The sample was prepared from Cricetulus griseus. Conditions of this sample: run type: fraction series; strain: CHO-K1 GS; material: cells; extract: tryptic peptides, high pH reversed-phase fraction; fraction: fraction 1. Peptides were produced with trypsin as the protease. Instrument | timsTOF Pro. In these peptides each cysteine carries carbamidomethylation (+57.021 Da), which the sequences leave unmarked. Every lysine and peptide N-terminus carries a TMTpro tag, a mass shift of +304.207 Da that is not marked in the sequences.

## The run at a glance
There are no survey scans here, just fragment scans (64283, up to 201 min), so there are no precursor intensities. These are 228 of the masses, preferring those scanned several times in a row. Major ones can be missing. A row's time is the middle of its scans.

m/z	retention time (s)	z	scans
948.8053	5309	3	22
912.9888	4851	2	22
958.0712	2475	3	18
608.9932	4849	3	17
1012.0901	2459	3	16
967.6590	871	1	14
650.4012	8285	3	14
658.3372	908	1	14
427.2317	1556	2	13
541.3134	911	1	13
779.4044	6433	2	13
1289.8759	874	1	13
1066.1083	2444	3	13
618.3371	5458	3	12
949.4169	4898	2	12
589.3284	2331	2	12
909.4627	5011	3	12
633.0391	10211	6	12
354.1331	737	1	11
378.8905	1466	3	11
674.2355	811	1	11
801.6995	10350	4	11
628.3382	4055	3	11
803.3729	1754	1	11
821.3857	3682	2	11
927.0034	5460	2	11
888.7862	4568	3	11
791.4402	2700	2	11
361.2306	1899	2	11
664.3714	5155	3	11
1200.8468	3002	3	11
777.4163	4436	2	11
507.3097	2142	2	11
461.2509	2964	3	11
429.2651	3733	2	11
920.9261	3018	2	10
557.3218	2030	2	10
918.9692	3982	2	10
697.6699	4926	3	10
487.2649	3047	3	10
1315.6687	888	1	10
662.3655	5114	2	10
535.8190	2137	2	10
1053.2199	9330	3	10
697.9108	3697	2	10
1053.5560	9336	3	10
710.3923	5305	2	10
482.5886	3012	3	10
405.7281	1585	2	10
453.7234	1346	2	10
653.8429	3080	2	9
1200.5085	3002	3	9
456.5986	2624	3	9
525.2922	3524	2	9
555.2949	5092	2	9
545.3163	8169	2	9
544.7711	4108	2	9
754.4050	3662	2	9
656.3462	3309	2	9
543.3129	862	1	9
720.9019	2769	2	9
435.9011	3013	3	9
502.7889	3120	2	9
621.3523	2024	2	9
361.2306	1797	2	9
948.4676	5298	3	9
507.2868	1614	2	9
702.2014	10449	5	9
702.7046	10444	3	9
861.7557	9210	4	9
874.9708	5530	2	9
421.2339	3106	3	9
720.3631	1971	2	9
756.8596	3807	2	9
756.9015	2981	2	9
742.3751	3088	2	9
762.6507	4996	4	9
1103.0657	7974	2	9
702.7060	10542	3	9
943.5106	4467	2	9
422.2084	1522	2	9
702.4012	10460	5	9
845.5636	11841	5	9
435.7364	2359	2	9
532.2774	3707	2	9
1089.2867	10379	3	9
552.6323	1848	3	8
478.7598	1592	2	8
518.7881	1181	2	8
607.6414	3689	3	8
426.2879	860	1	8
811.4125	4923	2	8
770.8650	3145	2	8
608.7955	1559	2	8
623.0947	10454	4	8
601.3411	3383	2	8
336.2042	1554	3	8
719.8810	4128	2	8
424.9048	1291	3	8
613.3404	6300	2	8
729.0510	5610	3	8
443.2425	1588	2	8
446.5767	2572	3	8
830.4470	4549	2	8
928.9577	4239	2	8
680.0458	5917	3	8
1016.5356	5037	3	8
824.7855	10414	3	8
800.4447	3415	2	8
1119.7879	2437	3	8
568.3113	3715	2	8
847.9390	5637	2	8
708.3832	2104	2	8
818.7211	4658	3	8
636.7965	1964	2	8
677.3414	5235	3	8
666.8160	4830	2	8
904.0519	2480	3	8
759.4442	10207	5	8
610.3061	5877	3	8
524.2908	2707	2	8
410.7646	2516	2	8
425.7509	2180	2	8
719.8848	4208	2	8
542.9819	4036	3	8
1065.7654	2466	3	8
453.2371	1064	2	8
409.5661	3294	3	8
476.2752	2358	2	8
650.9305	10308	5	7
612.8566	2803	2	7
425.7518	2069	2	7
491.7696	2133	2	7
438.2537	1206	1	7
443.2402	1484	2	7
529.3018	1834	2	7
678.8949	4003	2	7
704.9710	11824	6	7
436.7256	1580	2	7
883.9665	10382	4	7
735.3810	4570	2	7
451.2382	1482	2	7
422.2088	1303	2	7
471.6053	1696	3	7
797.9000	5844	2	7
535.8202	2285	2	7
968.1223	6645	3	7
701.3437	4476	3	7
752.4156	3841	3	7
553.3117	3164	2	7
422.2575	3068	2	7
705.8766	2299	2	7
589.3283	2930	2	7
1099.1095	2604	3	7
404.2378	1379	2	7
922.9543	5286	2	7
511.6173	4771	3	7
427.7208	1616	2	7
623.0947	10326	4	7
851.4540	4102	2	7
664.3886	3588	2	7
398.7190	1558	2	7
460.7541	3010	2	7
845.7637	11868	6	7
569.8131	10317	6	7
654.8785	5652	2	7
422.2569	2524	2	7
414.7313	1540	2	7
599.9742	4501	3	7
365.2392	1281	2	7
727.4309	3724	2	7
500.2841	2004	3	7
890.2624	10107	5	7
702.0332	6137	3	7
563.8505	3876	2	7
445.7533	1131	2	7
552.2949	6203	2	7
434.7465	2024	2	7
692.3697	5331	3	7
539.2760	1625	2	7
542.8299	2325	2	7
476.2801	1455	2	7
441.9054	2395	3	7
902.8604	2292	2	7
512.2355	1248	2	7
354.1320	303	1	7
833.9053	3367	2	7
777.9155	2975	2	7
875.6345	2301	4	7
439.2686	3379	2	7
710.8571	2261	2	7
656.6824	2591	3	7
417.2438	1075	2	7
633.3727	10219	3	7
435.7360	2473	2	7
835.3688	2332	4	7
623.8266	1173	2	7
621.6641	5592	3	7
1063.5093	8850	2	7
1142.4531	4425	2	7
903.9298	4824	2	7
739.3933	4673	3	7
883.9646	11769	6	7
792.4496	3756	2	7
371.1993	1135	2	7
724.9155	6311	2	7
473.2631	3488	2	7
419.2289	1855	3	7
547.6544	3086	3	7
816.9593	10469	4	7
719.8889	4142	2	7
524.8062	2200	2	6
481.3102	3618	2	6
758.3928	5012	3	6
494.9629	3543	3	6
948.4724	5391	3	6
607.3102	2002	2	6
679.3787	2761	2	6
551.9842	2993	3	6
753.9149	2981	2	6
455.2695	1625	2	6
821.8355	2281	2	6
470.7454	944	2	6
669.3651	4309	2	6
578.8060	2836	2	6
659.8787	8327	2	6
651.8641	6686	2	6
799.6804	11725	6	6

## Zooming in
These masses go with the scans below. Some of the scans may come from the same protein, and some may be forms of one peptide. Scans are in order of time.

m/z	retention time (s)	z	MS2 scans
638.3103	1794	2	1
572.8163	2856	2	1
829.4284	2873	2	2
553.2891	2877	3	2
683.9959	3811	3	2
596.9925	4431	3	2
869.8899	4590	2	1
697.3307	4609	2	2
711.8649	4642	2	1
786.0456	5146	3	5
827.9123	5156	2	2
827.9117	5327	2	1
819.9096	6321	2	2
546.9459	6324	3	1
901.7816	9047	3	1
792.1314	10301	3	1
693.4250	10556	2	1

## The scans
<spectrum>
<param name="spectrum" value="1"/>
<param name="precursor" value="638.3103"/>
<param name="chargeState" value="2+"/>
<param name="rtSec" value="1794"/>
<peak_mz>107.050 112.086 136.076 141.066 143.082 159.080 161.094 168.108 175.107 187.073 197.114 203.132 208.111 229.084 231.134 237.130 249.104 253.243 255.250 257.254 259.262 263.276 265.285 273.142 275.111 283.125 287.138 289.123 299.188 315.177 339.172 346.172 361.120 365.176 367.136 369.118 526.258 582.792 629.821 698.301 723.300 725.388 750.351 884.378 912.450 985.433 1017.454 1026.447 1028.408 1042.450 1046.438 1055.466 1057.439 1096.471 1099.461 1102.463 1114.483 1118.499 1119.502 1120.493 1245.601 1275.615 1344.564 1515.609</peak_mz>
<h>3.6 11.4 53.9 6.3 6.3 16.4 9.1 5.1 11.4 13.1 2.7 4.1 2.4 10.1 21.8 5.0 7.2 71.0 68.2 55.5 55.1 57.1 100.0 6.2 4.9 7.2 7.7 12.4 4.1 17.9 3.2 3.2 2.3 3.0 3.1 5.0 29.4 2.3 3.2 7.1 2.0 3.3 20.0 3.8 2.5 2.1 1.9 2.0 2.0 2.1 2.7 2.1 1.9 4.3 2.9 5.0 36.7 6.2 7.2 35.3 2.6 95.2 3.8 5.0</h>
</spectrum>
Likeliest peptide: unassigned

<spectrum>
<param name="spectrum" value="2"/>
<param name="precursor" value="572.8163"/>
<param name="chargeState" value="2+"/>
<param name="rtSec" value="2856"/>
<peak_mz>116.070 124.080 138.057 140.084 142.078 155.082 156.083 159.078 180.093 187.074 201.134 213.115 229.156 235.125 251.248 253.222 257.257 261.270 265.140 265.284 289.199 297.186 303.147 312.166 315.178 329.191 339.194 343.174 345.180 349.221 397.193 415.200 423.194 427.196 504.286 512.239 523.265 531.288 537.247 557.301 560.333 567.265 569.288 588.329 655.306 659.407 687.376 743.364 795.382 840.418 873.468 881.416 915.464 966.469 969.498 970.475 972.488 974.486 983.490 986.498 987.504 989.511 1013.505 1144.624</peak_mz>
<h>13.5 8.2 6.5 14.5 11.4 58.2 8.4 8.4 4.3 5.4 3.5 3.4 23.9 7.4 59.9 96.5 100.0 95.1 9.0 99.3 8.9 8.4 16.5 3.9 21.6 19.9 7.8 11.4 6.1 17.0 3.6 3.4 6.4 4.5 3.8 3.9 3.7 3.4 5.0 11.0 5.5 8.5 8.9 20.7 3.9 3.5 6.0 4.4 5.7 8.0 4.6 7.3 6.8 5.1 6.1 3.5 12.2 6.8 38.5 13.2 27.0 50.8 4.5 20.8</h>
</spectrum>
Likeliest peptide: PGEVEGPR
ID confidence: 90%
Protein: calcium/calmodulin-dependent protein kinase (Camk1, G3GX92)
Interpreted peaks: 329.191 is y(3), 557.301 is y(5), 743.364 is y(7), 588.329 is b(3), 312.166 is y(3)-NH3, 560.333 is a(3), 1144.624 is parent

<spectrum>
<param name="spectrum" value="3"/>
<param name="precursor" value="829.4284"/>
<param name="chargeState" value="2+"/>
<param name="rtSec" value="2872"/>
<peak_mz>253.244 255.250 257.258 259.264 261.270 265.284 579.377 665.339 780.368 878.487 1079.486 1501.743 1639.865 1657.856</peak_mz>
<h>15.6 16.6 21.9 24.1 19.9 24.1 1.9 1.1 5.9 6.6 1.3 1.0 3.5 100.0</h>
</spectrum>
Likeliest peptide: SASDDPSDQK
ID confidence: 90%
Protein: Prolyl 4-hydroxylase subunit alpha-1 (P4ha1, A0A8C2LLS9)
Interpreted peaks: 579.377 is y(2), 878.487 is y(5), 665.339 is b(4), 780.368 is b(5), 1079.486 is b(8), 1657.856 is parent

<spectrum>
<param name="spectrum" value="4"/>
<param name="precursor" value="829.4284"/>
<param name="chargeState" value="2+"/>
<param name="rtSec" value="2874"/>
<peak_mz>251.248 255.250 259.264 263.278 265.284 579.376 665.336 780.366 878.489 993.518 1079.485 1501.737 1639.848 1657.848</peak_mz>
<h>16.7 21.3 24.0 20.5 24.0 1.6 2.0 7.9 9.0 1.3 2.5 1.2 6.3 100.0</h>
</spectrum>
The same precursor as scan 3 and at about the same time. Shared peaks include that scan's b(4), b(5), b(8), y(2) and y(5).
Likeliest peptide: SASDDPSDQK
ID confidence: 90%
Protein: Prolyl 4-hydroxylase subunit alpha-1 (P4ha1, A0A8C2LLS9)
Interpreted peaks: 579.376 is y(2), 878.489 is y(5), 993.518 is y(6), 665.336 is b(4), 780.366 is b(5), 1079.485 is b(8), 1657.848 is parent

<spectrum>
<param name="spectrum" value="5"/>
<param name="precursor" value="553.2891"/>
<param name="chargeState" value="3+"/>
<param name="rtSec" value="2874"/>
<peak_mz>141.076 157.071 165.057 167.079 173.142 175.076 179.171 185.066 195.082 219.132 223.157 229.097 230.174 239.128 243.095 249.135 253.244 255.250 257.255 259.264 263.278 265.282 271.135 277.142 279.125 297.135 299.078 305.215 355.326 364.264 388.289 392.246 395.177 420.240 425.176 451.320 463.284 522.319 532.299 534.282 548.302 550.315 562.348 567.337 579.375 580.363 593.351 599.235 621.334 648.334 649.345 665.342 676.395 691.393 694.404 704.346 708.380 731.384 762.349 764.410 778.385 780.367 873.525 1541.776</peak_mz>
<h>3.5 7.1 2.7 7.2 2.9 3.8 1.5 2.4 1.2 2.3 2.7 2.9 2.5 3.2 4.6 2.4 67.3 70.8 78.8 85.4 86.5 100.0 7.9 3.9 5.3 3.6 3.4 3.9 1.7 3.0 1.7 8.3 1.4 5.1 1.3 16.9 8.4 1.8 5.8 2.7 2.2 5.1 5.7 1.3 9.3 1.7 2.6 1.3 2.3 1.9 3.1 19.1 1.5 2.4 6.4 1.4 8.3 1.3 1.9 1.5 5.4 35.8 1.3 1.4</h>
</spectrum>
Same neutral mass as scan 3, at another charge and at about the same time. Recurring here: scan 3's b(4), b(5) and y(2).
Likeliest peptide: SASDDPSDQK
ID confidence: 99%
Protein: Prolyl 4-hydroxylase subunit alpha-1 (P4ha1, A0A8C2LLS9)
Interpreted peaks: 451.320 is y(1), 579.375 is y(2), 694.404 is y(3), 392.246 is b(1), 463.284 is b(2), 550.315 is b(3), 665.342 is b(4), 780.367 is b(5), 562.348 is y(2)-NH3, 676.395 is y(3)-H2O, 764.410 is y(4)-NH3, 532.299 is b(3)-H2O, 522.319 is a(3), 305.215 is cleaved tag

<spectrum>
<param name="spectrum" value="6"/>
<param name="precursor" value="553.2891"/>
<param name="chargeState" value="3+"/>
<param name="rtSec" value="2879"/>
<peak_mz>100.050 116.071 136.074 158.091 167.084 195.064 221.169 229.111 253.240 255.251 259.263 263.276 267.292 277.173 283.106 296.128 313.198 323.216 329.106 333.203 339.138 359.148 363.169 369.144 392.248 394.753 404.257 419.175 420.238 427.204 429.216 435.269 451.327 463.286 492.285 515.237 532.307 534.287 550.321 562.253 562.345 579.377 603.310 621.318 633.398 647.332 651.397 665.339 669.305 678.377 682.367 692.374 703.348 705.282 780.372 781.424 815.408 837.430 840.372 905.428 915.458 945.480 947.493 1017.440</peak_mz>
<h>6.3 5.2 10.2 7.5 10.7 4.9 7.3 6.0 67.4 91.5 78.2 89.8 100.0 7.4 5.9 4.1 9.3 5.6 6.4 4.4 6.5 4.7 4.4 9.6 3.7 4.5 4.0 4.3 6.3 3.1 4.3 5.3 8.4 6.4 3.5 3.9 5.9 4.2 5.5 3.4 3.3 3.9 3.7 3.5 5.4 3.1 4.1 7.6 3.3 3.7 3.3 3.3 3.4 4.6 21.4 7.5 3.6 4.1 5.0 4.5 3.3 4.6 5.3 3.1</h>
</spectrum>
The same precursor as scan 5 and at about the same time. Shared peaks include that scan's b(1), b(2), b(3), b(4), b(5), y(1) and y(2).
Likeliest peptide: SASDDPSDQK
ID confidence: 90%
Protein: Prolyl 4-hydroxylase subunit alpha-1 (P4ha1, A0A8C2LLS9)
Interpreted peaks: 451.327 is y(1), 579.377 is y(2), 781.424 is y(4), 392.248 is b(1), 463.286 is b(2), 550.321 is b(3), 665.339 is b(4), 780.372 is b(5), 562.345 is y(2)-NH3, 532.307 is b(3)-H2O, 647.332 is b(4)-H2O

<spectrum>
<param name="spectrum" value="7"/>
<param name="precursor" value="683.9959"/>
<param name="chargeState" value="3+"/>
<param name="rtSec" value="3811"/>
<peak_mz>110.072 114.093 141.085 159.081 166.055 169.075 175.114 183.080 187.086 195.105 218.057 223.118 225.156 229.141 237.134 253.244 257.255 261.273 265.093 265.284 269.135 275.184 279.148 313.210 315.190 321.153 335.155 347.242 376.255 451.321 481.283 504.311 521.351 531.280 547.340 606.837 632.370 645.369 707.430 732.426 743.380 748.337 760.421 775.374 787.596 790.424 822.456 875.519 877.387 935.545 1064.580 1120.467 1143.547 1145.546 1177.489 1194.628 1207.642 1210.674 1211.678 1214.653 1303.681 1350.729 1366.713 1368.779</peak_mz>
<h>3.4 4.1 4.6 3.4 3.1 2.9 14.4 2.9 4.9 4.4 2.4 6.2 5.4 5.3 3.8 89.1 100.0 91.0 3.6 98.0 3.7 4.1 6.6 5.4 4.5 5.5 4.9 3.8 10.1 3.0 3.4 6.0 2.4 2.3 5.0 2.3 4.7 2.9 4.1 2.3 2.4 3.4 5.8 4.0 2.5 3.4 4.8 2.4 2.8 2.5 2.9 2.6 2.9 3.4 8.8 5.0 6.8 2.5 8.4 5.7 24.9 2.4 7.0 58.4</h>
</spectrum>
Likeliest peptide: AQQQIGENEGCLQDR
ID confidence: 90%
Protein: Ankyrin repeat and LEM domain-containing protein 2 (Ankle2, A0A8C2M7D3)
Interpreted peaks: 531.280 is y(4), 748.337 is y(6), 877.387 is y(7), 1120.467 is y(9), 1177.489 is y(10), 376.255 is b(1), 504.311 is b(2), 632.370 is b(3), 760.421 is b(4)

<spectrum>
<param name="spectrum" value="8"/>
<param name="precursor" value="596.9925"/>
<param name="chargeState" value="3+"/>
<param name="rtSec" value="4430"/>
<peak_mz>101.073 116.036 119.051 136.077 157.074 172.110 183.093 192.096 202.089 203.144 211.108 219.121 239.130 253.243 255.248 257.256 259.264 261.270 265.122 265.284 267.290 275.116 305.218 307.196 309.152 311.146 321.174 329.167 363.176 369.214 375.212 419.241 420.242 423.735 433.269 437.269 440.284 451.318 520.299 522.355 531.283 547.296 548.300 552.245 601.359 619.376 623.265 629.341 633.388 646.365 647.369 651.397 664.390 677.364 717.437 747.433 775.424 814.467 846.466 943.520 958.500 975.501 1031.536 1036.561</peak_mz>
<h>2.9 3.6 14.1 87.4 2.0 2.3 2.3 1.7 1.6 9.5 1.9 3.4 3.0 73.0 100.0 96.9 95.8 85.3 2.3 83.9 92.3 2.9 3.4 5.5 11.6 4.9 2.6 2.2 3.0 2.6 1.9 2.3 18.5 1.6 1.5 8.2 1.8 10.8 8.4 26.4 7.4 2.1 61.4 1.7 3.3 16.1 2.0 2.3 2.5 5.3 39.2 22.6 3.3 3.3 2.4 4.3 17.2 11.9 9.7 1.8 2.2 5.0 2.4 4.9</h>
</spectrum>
Likeliest peptide: DQVQAEYEAK
ID confidence: 99%
Protein: Sorting nexin-30 (Snx30, A0A8C2MR99)
Interpreted peaks: 451.318 is y(1), 522.355 is y(2), 651.397 is y(3), 814.467 is y(4), 943.520 is y(5), 420.242 is b(1), 548.300 is b(2), 647.369 is b(3), 775.424 is b(4), 846.466 is b(5), 975.501 is b(6), 633.388 is y(3)-H2O, 531.283 is b(2)-NH3, 520.299 is a(2), 619.376 is a(3), 747.433 is a(4), 136.077 is Imm-Y

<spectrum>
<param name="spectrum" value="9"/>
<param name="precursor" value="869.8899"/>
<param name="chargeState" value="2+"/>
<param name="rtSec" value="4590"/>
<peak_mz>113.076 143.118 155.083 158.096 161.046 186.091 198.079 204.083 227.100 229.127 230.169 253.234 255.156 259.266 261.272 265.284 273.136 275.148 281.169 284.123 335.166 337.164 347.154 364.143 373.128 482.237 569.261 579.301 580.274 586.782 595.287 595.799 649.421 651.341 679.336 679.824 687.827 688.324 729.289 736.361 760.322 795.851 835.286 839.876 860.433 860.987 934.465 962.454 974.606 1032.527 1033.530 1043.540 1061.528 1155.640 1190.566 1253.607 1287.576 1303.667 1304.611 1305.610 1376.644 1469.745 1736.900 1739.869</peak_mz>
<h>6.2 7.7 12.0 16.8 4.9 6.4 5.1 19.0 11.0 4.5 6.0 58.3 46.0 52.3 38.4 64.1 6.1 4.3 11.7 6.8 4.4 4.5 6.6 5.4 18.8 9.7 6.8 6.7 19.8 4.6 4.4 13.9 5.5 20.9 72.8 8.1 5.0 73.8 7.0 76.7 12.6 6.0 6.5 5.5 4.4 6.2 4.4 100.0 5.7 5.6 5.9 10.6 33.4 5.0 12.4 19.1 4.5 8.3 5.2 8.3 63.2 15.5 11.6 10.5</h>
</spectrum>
Likeliest peptide: DCVGPEVENACAN
ID confidence: 99%
Protein: Phosphoglycerate kinase 1 (PGK1, P50310)
Interpreted peaks: 580.274 is b(2), 679.336 is b(3), 736.361 is b(4), 962.454 is b(6), 1061.528 is b(7), 1190.566 is b(8), 1304.611 is b(9), 1287.576 is b(9)-NH3, 651.341 is a(3), 934.465 is a(6), 1033.530 is a(7), 284.123 is GPE internal, 1305.610 is b(9) 13C

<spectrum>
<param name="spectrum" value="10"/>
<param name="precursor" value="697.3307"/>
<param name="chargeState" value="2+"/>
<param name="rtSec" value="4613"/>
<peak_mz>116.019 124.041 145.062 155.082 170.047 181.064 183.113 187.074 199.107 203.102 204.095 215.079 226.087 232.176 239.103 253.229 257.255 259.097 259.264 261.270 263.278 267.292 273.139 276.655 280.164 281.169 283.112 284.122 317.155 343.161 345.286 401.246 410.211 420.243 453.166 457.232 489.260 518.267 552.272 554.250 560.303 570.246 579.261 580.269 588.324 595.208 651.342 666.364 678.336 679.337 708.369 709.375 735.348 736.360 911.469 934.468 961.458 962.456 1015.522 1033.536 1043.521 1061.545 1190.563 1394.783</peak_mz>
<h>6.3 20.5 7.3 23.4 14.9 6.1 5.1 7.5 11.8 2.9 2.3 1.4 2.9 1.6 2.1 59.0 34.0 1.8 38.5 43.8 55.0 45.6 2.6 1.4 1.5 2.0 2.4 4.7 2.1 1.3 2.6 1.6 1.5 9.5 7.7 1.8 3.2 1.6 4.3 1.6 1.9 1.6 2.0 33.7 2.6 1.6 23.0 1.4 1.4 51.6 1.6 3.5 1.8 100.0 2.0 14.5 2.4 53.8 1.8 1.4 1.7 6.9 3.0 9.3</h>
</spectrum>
Against scan 9, this peptide measures about 345.12 Da lighter. Recurring here: scan 9's b(2), b(3), b(4), b(6) and b(8).
Likeliest peptide: DCVGPEVENA
ID confidence: 99%
Protein: Phosphoglycerate kinase 1 (PGK1, P50310)
Interpreted peaks: 204.095 is y(2), 420.243 is b(1), 580.269 is b(2), 679.337 is b(3), 736.360 is b(4), 962.456 is b(6), 1190.563 is b(8), 187.074 is y(2)-NH3, 1043.521 is b(7)-H2O, 552.272 is a(2), 651.342 is a(3), 708.369 is a(4), 284.122 is GPE internal, 343.161 is VEN internal

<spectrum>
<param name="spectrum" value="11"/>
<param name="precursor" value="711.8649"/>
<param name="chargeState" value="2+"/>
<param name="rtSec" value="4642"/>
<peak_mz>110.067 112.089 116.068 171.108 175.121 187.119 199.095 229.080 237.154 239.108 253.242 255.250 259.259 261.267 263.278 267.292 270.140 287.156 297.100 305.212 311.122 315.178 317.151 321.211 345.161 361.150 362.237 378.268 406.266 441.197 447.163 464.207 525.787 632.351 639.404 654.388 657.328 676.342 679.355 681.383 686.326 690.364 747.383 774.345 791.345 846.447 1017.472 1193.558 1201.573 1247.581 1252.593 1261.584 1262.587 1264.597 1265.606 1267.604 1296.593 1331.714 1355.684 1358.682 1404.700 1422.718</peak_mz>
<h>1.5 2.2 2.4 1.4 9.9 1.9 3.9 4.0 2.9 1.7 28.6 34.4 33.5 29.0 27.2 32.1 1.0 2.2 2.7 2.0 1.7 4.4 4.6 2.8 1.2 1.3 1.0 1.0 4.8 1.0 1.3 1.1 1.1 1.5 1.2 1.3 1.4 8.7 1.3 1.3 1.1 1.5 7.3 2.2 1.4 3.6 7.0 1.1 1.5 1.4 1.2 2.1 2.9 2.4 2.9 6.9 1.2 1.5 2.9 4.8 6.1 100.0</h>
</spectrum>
Likeliest peptide: TPEDVICER
ID confidence: 90%
Protein: Ankyrin repeat and LEM domain-containing protein 2 (Ankle2, A0A8C2M7D3)
Interpreted peaks: 175.121 is y(1), 676.342 is y(5), 1017.472 is y(8), 406.266 is b(1), 632.351 is b(3), 747.383 is b(4), 846.447 is b(5), 447.163 is y(3)-NH3, 774.345 is y(6)-NH3, 378.268 is a(1), 1422.718 is parent, 305.212 is cleaved tag

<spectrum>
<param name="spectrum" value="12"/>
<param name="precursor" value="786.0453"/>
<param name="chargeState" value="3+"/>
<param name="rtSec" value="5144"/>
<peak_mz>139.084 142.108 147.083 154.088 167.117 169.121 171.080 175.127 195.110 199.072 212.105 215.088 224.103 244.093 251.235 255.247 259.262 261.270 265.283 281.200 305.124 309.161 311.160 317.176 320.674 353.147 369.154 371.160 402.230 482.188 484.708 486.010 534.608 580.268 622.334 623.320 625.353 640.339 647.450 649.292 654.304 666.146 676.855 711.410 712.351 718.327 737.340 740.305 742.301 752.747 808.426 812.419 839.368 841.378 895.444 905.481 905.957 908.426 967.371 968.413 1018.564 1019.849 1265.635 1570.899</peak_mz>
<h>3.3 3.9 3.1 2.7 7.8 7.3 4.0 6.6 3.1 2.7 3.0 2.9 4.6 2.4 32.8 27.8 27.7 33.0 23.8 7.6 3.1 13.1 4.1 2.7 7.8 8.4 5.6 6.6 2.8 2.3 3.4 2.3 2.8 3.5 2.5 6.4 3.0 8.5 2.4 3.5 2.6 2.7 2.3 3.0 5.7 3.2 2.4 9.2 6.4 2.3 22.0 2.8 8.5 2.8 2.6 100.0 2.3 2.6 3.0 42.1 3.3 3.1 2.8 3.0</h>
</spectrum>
Likeliest peptide: DCCVEPGSELPPAPPPSSR
ID confidence: 90%
Protein: calcium/calmodulin-dependent protein kinase (Camk1, G3GX92)
Interpreted peaks: 640.339 is y(6), 320.674 is y(6)++, 808.426 is y(8), 905.481 is y(9), 1018.564 is y(10), 580.268 is b(2), 740.305 is b(3), 839.368 is b(4), 968.413 is b(5), 622.334 is y(6)-H2O, 623.320 is y(6)-NH3

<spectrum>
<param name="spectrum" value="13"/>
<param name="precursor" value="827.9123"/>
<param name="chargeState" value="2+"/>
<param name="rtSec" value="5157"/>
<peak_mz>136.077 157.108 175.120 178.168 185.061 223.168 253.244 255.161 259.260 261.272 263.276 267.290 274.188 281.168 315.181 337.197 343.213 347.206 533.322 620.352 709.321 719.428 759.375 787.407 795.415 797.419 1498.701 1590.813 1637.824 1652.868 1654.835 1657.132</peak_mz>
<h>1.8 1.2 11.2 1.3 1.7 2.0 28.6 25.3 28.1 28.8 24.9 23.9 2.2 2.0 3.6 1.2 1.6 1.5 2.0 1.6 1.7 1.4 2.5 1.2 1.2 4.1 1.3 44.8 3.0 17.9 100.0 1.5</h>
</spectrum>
Likeliest peptide: IDDM[+15.9949]TAAPMDVR
ID confidence: 85%
Lower-ranked matches: IDDMTAAPM[+15.9949]DVR (5%)
Protein: Replication protein A 32 kDa subunit (Rpa2, A0A8C2LPI9)
Interpreted peaks for the first candidate: 175.120 is y(1), 274.188 is y(2), 759.375 is y(7), 533.322 is b(2), 157.108 is y(1)-H2O, 620.352 is a(3)

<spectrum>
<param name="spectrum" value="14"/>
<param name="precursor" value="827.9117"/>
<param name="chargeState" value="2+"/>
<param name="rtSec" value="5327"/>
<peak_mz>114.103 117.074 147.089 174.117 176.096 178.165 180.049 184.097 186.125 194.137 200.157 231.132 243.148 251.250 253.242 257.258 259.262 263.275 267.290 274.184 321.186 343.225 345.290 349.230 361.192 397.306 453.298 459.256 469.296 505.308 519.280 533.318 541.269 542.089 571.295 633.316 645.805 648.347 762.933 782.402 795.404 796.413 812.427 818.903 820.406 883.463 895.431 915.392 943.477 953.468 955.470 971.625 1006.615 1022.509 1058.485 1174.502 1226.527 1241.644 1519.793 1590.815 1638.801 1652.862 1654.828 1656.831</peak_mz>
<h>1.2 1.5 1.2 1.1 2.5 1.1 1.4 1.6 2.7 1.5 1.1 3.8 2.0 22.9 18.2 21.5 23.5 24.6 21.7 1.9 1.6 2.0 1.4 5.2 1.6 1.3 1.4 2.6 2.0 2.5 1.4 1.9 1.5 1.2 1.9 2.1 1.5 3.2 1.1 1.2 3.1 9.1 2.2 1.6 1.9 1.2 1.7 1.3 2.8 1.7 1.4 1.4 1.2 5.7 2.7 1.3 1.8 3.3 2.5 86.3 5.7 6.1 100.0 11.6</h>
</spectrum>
Likeliest peptide: IDDMTAAPM[+15.9949]DVR
ID confidence: 85%
Lower-ranked matches: other (15%)
Protein: Replication protein A 32 kDa subunit (Rpa2, A0A8C2LPI9)
Interpreted peaks: 274.184 is y(2), 533.318 is b(2), 648.347 is b(3), 1022.509 is b(7), 812.427 is y(8)-CH4SO, 818.903 is parent-H2O++

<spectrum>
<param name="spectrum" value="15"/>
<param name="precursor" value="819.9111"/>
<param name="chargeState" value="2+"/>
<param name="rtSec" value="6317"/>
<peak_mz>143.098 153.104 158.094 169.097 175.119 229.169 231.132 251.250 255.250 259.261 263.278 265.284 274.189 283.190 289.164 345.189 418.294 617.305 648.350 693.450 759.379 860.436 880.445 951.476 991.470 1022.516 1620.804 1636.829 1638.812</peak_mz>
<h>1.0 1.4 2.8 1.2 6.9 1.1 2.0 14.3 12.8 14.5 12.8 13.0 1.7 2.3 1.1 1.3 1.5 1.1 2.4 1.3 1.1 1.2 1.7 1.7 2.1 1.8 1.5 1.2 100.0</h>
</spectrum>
Against scan 14, the neutral mass is about 16.00 Da lighter. The peaks in common include scan 14's b(3), b(7) and y(2).
Likeliest peptide: IDDMTAAPMDVR
ID confidence: 90%
Protein: Replication protein A 32 kDa subunit (Rpa2, A0A8C2LPI9)
Interpreted peaks: 175.119 is y(1), 274.189 is y(2), 617.305 is y(5), 759.379 is y(7), 860.436 is y(8), 991.470 is y(9), 418.294 is b(1), 648.350 is b(3), 880.445 is b(5), 951.476 is b(6), 1022.516 is b(7), 158.094 is y(1)-NH3, 1638.812 is parent

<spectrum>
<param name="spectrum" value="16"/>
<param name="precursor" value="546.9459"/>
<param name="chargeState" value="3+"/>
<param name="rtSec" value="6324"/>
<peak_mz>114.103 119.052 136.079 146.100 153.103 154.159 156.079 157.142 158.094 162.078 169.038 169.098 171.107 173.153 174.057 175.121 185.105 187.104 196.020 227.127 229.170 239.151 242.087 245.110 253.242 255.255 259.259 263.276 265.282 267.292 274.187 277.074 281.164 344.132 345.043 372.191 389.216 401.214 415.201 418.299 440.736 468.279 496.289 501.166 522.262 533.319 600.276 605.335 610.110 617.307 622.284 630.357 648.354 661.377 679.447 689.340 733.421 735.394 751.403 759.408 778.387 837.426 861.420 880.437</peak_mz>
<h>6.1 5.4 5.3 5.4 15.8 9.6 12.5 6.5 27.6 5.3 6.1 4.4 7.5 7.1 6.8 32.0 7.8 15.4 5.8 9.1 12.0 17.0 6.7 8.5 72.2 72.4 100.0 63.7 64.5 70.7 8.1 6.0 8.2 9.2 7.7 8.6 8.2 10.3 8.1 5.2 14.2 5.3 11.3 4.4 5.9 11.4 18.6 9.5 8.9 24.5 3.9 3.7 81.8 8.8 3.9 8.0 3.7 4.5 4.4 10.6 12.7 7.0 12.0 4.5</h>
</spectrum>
Same neutral mass as scan 15, in a different charge state and at about the same time. Shared peaks include scan 15's b(1), b(3), b(5), y(1), y(2) and y(5).
Likeliest peptide: IDDMTAAPMDVR
ID confidence: 99%
Protein: Replication protein A 32 kDa subunit (Rpa2, A0A8C2LPI9)
Interpreted peaks: 175.121 is y(1), 274.187 is y(2), 389.216 is y(3), 617.307 is y(5), 418.299 is b(1), 533.319 is b(2), 648.354 is b(3), 880.437 is b(5), 158.094 is y(1)-NH3, 372.191 is y(3)-NH3, 600.276 is y(5)-NH3

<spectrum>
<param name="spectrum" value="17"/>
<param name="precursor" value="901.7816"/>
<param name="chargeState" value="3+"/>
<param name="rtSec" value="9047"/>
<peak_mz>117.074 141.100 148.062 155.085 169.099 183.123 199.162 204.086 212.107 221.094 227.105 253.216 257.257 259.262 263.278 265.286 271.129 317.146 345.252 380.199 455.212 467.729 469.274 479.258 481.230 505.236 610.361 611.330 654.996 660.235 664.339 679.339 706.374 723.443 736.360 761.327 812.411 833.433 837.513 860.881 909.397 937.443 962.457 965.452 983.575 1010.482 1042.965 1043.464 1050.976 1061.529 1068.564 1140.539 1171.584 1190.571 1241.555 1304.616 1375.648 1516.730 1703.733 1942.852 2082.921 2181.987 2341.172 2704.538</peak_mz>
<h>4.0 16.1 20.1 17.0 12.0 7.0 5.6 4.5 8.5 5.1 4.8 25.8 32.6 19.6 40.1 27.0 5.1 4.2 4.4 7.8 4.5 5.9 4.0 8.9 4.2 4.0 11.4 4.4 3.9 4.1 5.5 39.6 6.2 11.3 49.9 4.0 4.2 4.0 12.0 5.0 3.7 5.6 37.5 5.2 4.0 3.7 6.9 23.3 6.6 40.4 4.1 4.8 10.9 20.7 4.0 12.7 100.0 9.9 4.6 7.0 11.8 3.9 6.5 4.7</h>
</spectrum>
Against scan 9, this peptide measures about 964.56 Da heavier. Shared peaks include scan 9's b(3), b(4), b(6), b(7), b(8) and b(9).
Likeliest peptide: DCVGPEVENACANPAAGTVILLE
ID confidence: 90%
Protein: Phosphoglycerate kinase 1 (PGK1, P50310)
Interpreted peaks: 148.062 is y(1), 983.575 is y(10), 679.339 is b(3), 736.360 is b(4), 962.457 is b(6), 1061.529 is b(7), 1190.571 is b(8), 1304.616 is b(9), 1375.648 is b(10), 1703.733 is b(13)-NH3, 1942.852 is b(16)-NH3, 169.099 is PA internal, 455.212 is PEVE internal

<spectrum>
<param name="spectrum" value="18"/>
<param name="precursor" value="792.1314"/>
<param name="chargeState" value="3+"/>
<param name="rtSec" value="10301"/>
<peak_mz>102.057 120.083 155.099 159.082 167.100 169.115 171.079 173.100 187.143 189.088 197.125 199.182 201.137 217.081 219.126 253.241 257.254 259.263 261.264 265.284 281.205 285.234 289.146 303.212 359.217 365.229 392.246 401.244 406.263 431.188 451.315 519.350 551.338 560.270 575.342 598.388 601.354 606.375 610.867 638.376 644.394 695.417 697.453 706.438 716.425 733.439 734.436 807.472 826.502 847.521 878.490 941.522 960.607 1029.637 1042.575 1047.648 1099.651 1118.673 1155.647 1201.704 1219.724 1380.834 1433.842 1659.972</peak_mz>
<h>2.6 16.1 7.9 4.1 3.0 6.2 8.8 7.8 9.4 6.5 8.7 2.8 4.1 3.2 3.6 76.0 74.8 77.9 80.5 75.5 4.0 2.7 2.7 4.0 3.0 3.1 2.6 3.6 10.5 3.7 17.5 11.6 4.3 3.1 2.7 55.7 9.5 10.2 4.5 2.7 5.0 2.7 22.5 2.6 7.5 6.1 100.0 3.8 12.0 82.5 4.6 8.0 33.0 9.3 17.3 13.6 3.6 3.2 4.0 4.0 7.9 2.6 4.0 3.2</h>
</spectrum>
Likeliest peptide: TISQLLSATLTDEVFK
ID confidence: 99%
Protein: Replication protein A 32 kDa subunit (Rpa2, A0A8C2LPI9)
Interpreted peaks: 451.315 is y(1), 598.388 is y(2), 697.453 is y(3), 826.502 is y(4), 941.522 is y(5), 1042.575 is y(6), 1155.647 is y(7), 406.263 is b(1), 519.350 is b(2), 606.375 is b(3), 734.436 is b(4), 847.521 is b(5), 960.607 is b(6), 1047.648 is b(7), 1118.673 is b(8), 1219.724 is b(9), 1433.842 is b(11), 716.425 is b(4)-H2O, 1029.637 is b(7)-H2O, 1201.704 is b(9)-H2O, 706.438 is a(4), 189.088 is TD-CO internal, 217.081 is TD internal, 120.083 is Imm-F

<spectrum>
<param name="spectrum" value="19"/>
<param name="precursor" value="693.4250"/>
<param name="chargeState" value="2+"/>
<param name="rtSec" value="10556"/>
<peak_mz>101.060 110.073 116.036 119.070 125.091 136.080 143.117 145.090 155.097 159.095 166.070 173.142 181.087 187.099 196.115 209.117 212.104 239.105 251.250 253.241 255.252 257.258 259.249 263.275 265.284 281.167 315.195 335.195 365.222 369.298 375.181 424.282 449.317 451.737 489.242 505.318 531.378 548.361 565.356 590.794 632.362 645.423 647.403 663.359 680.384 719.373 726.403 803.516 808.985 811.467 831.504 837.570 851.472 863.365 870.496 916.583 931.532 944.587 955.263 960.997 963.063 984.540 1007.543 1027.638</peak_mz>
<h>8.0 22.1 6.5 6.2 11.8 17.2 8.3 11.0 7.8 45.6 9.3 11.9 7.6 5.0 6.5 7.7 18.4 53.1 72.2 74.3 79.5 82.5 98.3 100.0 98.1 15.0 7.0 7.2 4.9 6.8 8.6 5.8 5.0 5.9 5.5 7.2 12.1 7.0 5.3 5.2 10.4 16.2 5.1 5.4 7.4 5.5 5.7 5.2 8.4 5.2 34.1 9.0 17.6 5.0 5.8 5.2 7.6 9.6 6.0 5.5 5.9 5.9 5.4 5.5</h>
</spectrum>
Likeliest peptide: ILNWIVPNL
ID confidence: 90%
Protein: Mitochondrial carnitine/acylcarnitine carrier protein (Slc25a20, G3IB81)
Interpreted peaks: 531.378 is b(2), 645.423 is b(3), 831.504 is b(4), 944.587 is b(5)

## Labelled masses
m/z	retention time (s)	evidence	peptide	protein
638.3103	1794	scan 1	unassigned	-
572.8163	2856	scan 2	PGEVEGPR	Camk1
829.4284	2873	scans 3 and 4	SASDDPSDQK	P4ha1
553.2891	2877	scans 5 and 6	SASDDPSDQK	P4ha1
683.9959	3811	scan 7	AQQQIGENEGCLQDR	Ankle2
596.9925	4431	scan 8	DQVQAEYEAK	Snx30
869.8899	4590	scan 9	DCVGPEVENACAN	PGK1
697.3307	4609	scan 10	DCVGPEVENA	PGK1
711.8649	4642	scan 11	TPEDVICER	Ankle2
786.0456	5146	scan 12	DCCVEPGSELPPAPPPSSR	Camk1
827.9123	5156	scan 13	IDDM[+15.9949]TAAPMDVR (site uncertain)	Rpa2
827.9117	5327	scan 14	IDDMTAAPM[+15.9949]DVR	Rpa2
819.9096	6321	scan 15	IDDMTAAPMDVR	Rpa2
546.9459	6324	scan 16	IDDMTAAPMDVR	Rpa2
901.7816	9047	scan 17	DCVGPEVENACANPAAGTVILLE	PGK1
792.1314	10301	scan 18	TISQLLSATLTDEVFK	Rpa2
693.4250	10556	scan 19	ILNWIVPNL	Slc25a20

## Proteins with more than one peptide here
- Scans 2 and 12: 2 peptides of calcium/calmodulin-dependent protein kinase (Camk1, G3GX92). These scans cover residues 2-9 and 353-371 of its 374 residues.
- Scans 7 and 11: 2 peptides of Ankyrin repeat and LEM domain-containing protein 2 (Ankle2, A0A8C2M7D3). These scans cover residues 456-464 and 620-634 of its 962 residues.
- Scans 9, 10 and 17: 3 peptides of Phosphoglycerate kinase 1 (PGK1, P50310). These scans cover residues 98-120 of its 417 residues.
- Scans 13, 14, 15, 16 and 18: 2 peptides of Replication protein A 32 kDa subunit (Rpa2, A0A8C2LPI9). These scans cover residues 51-66 and 95-106 of its 271 residues.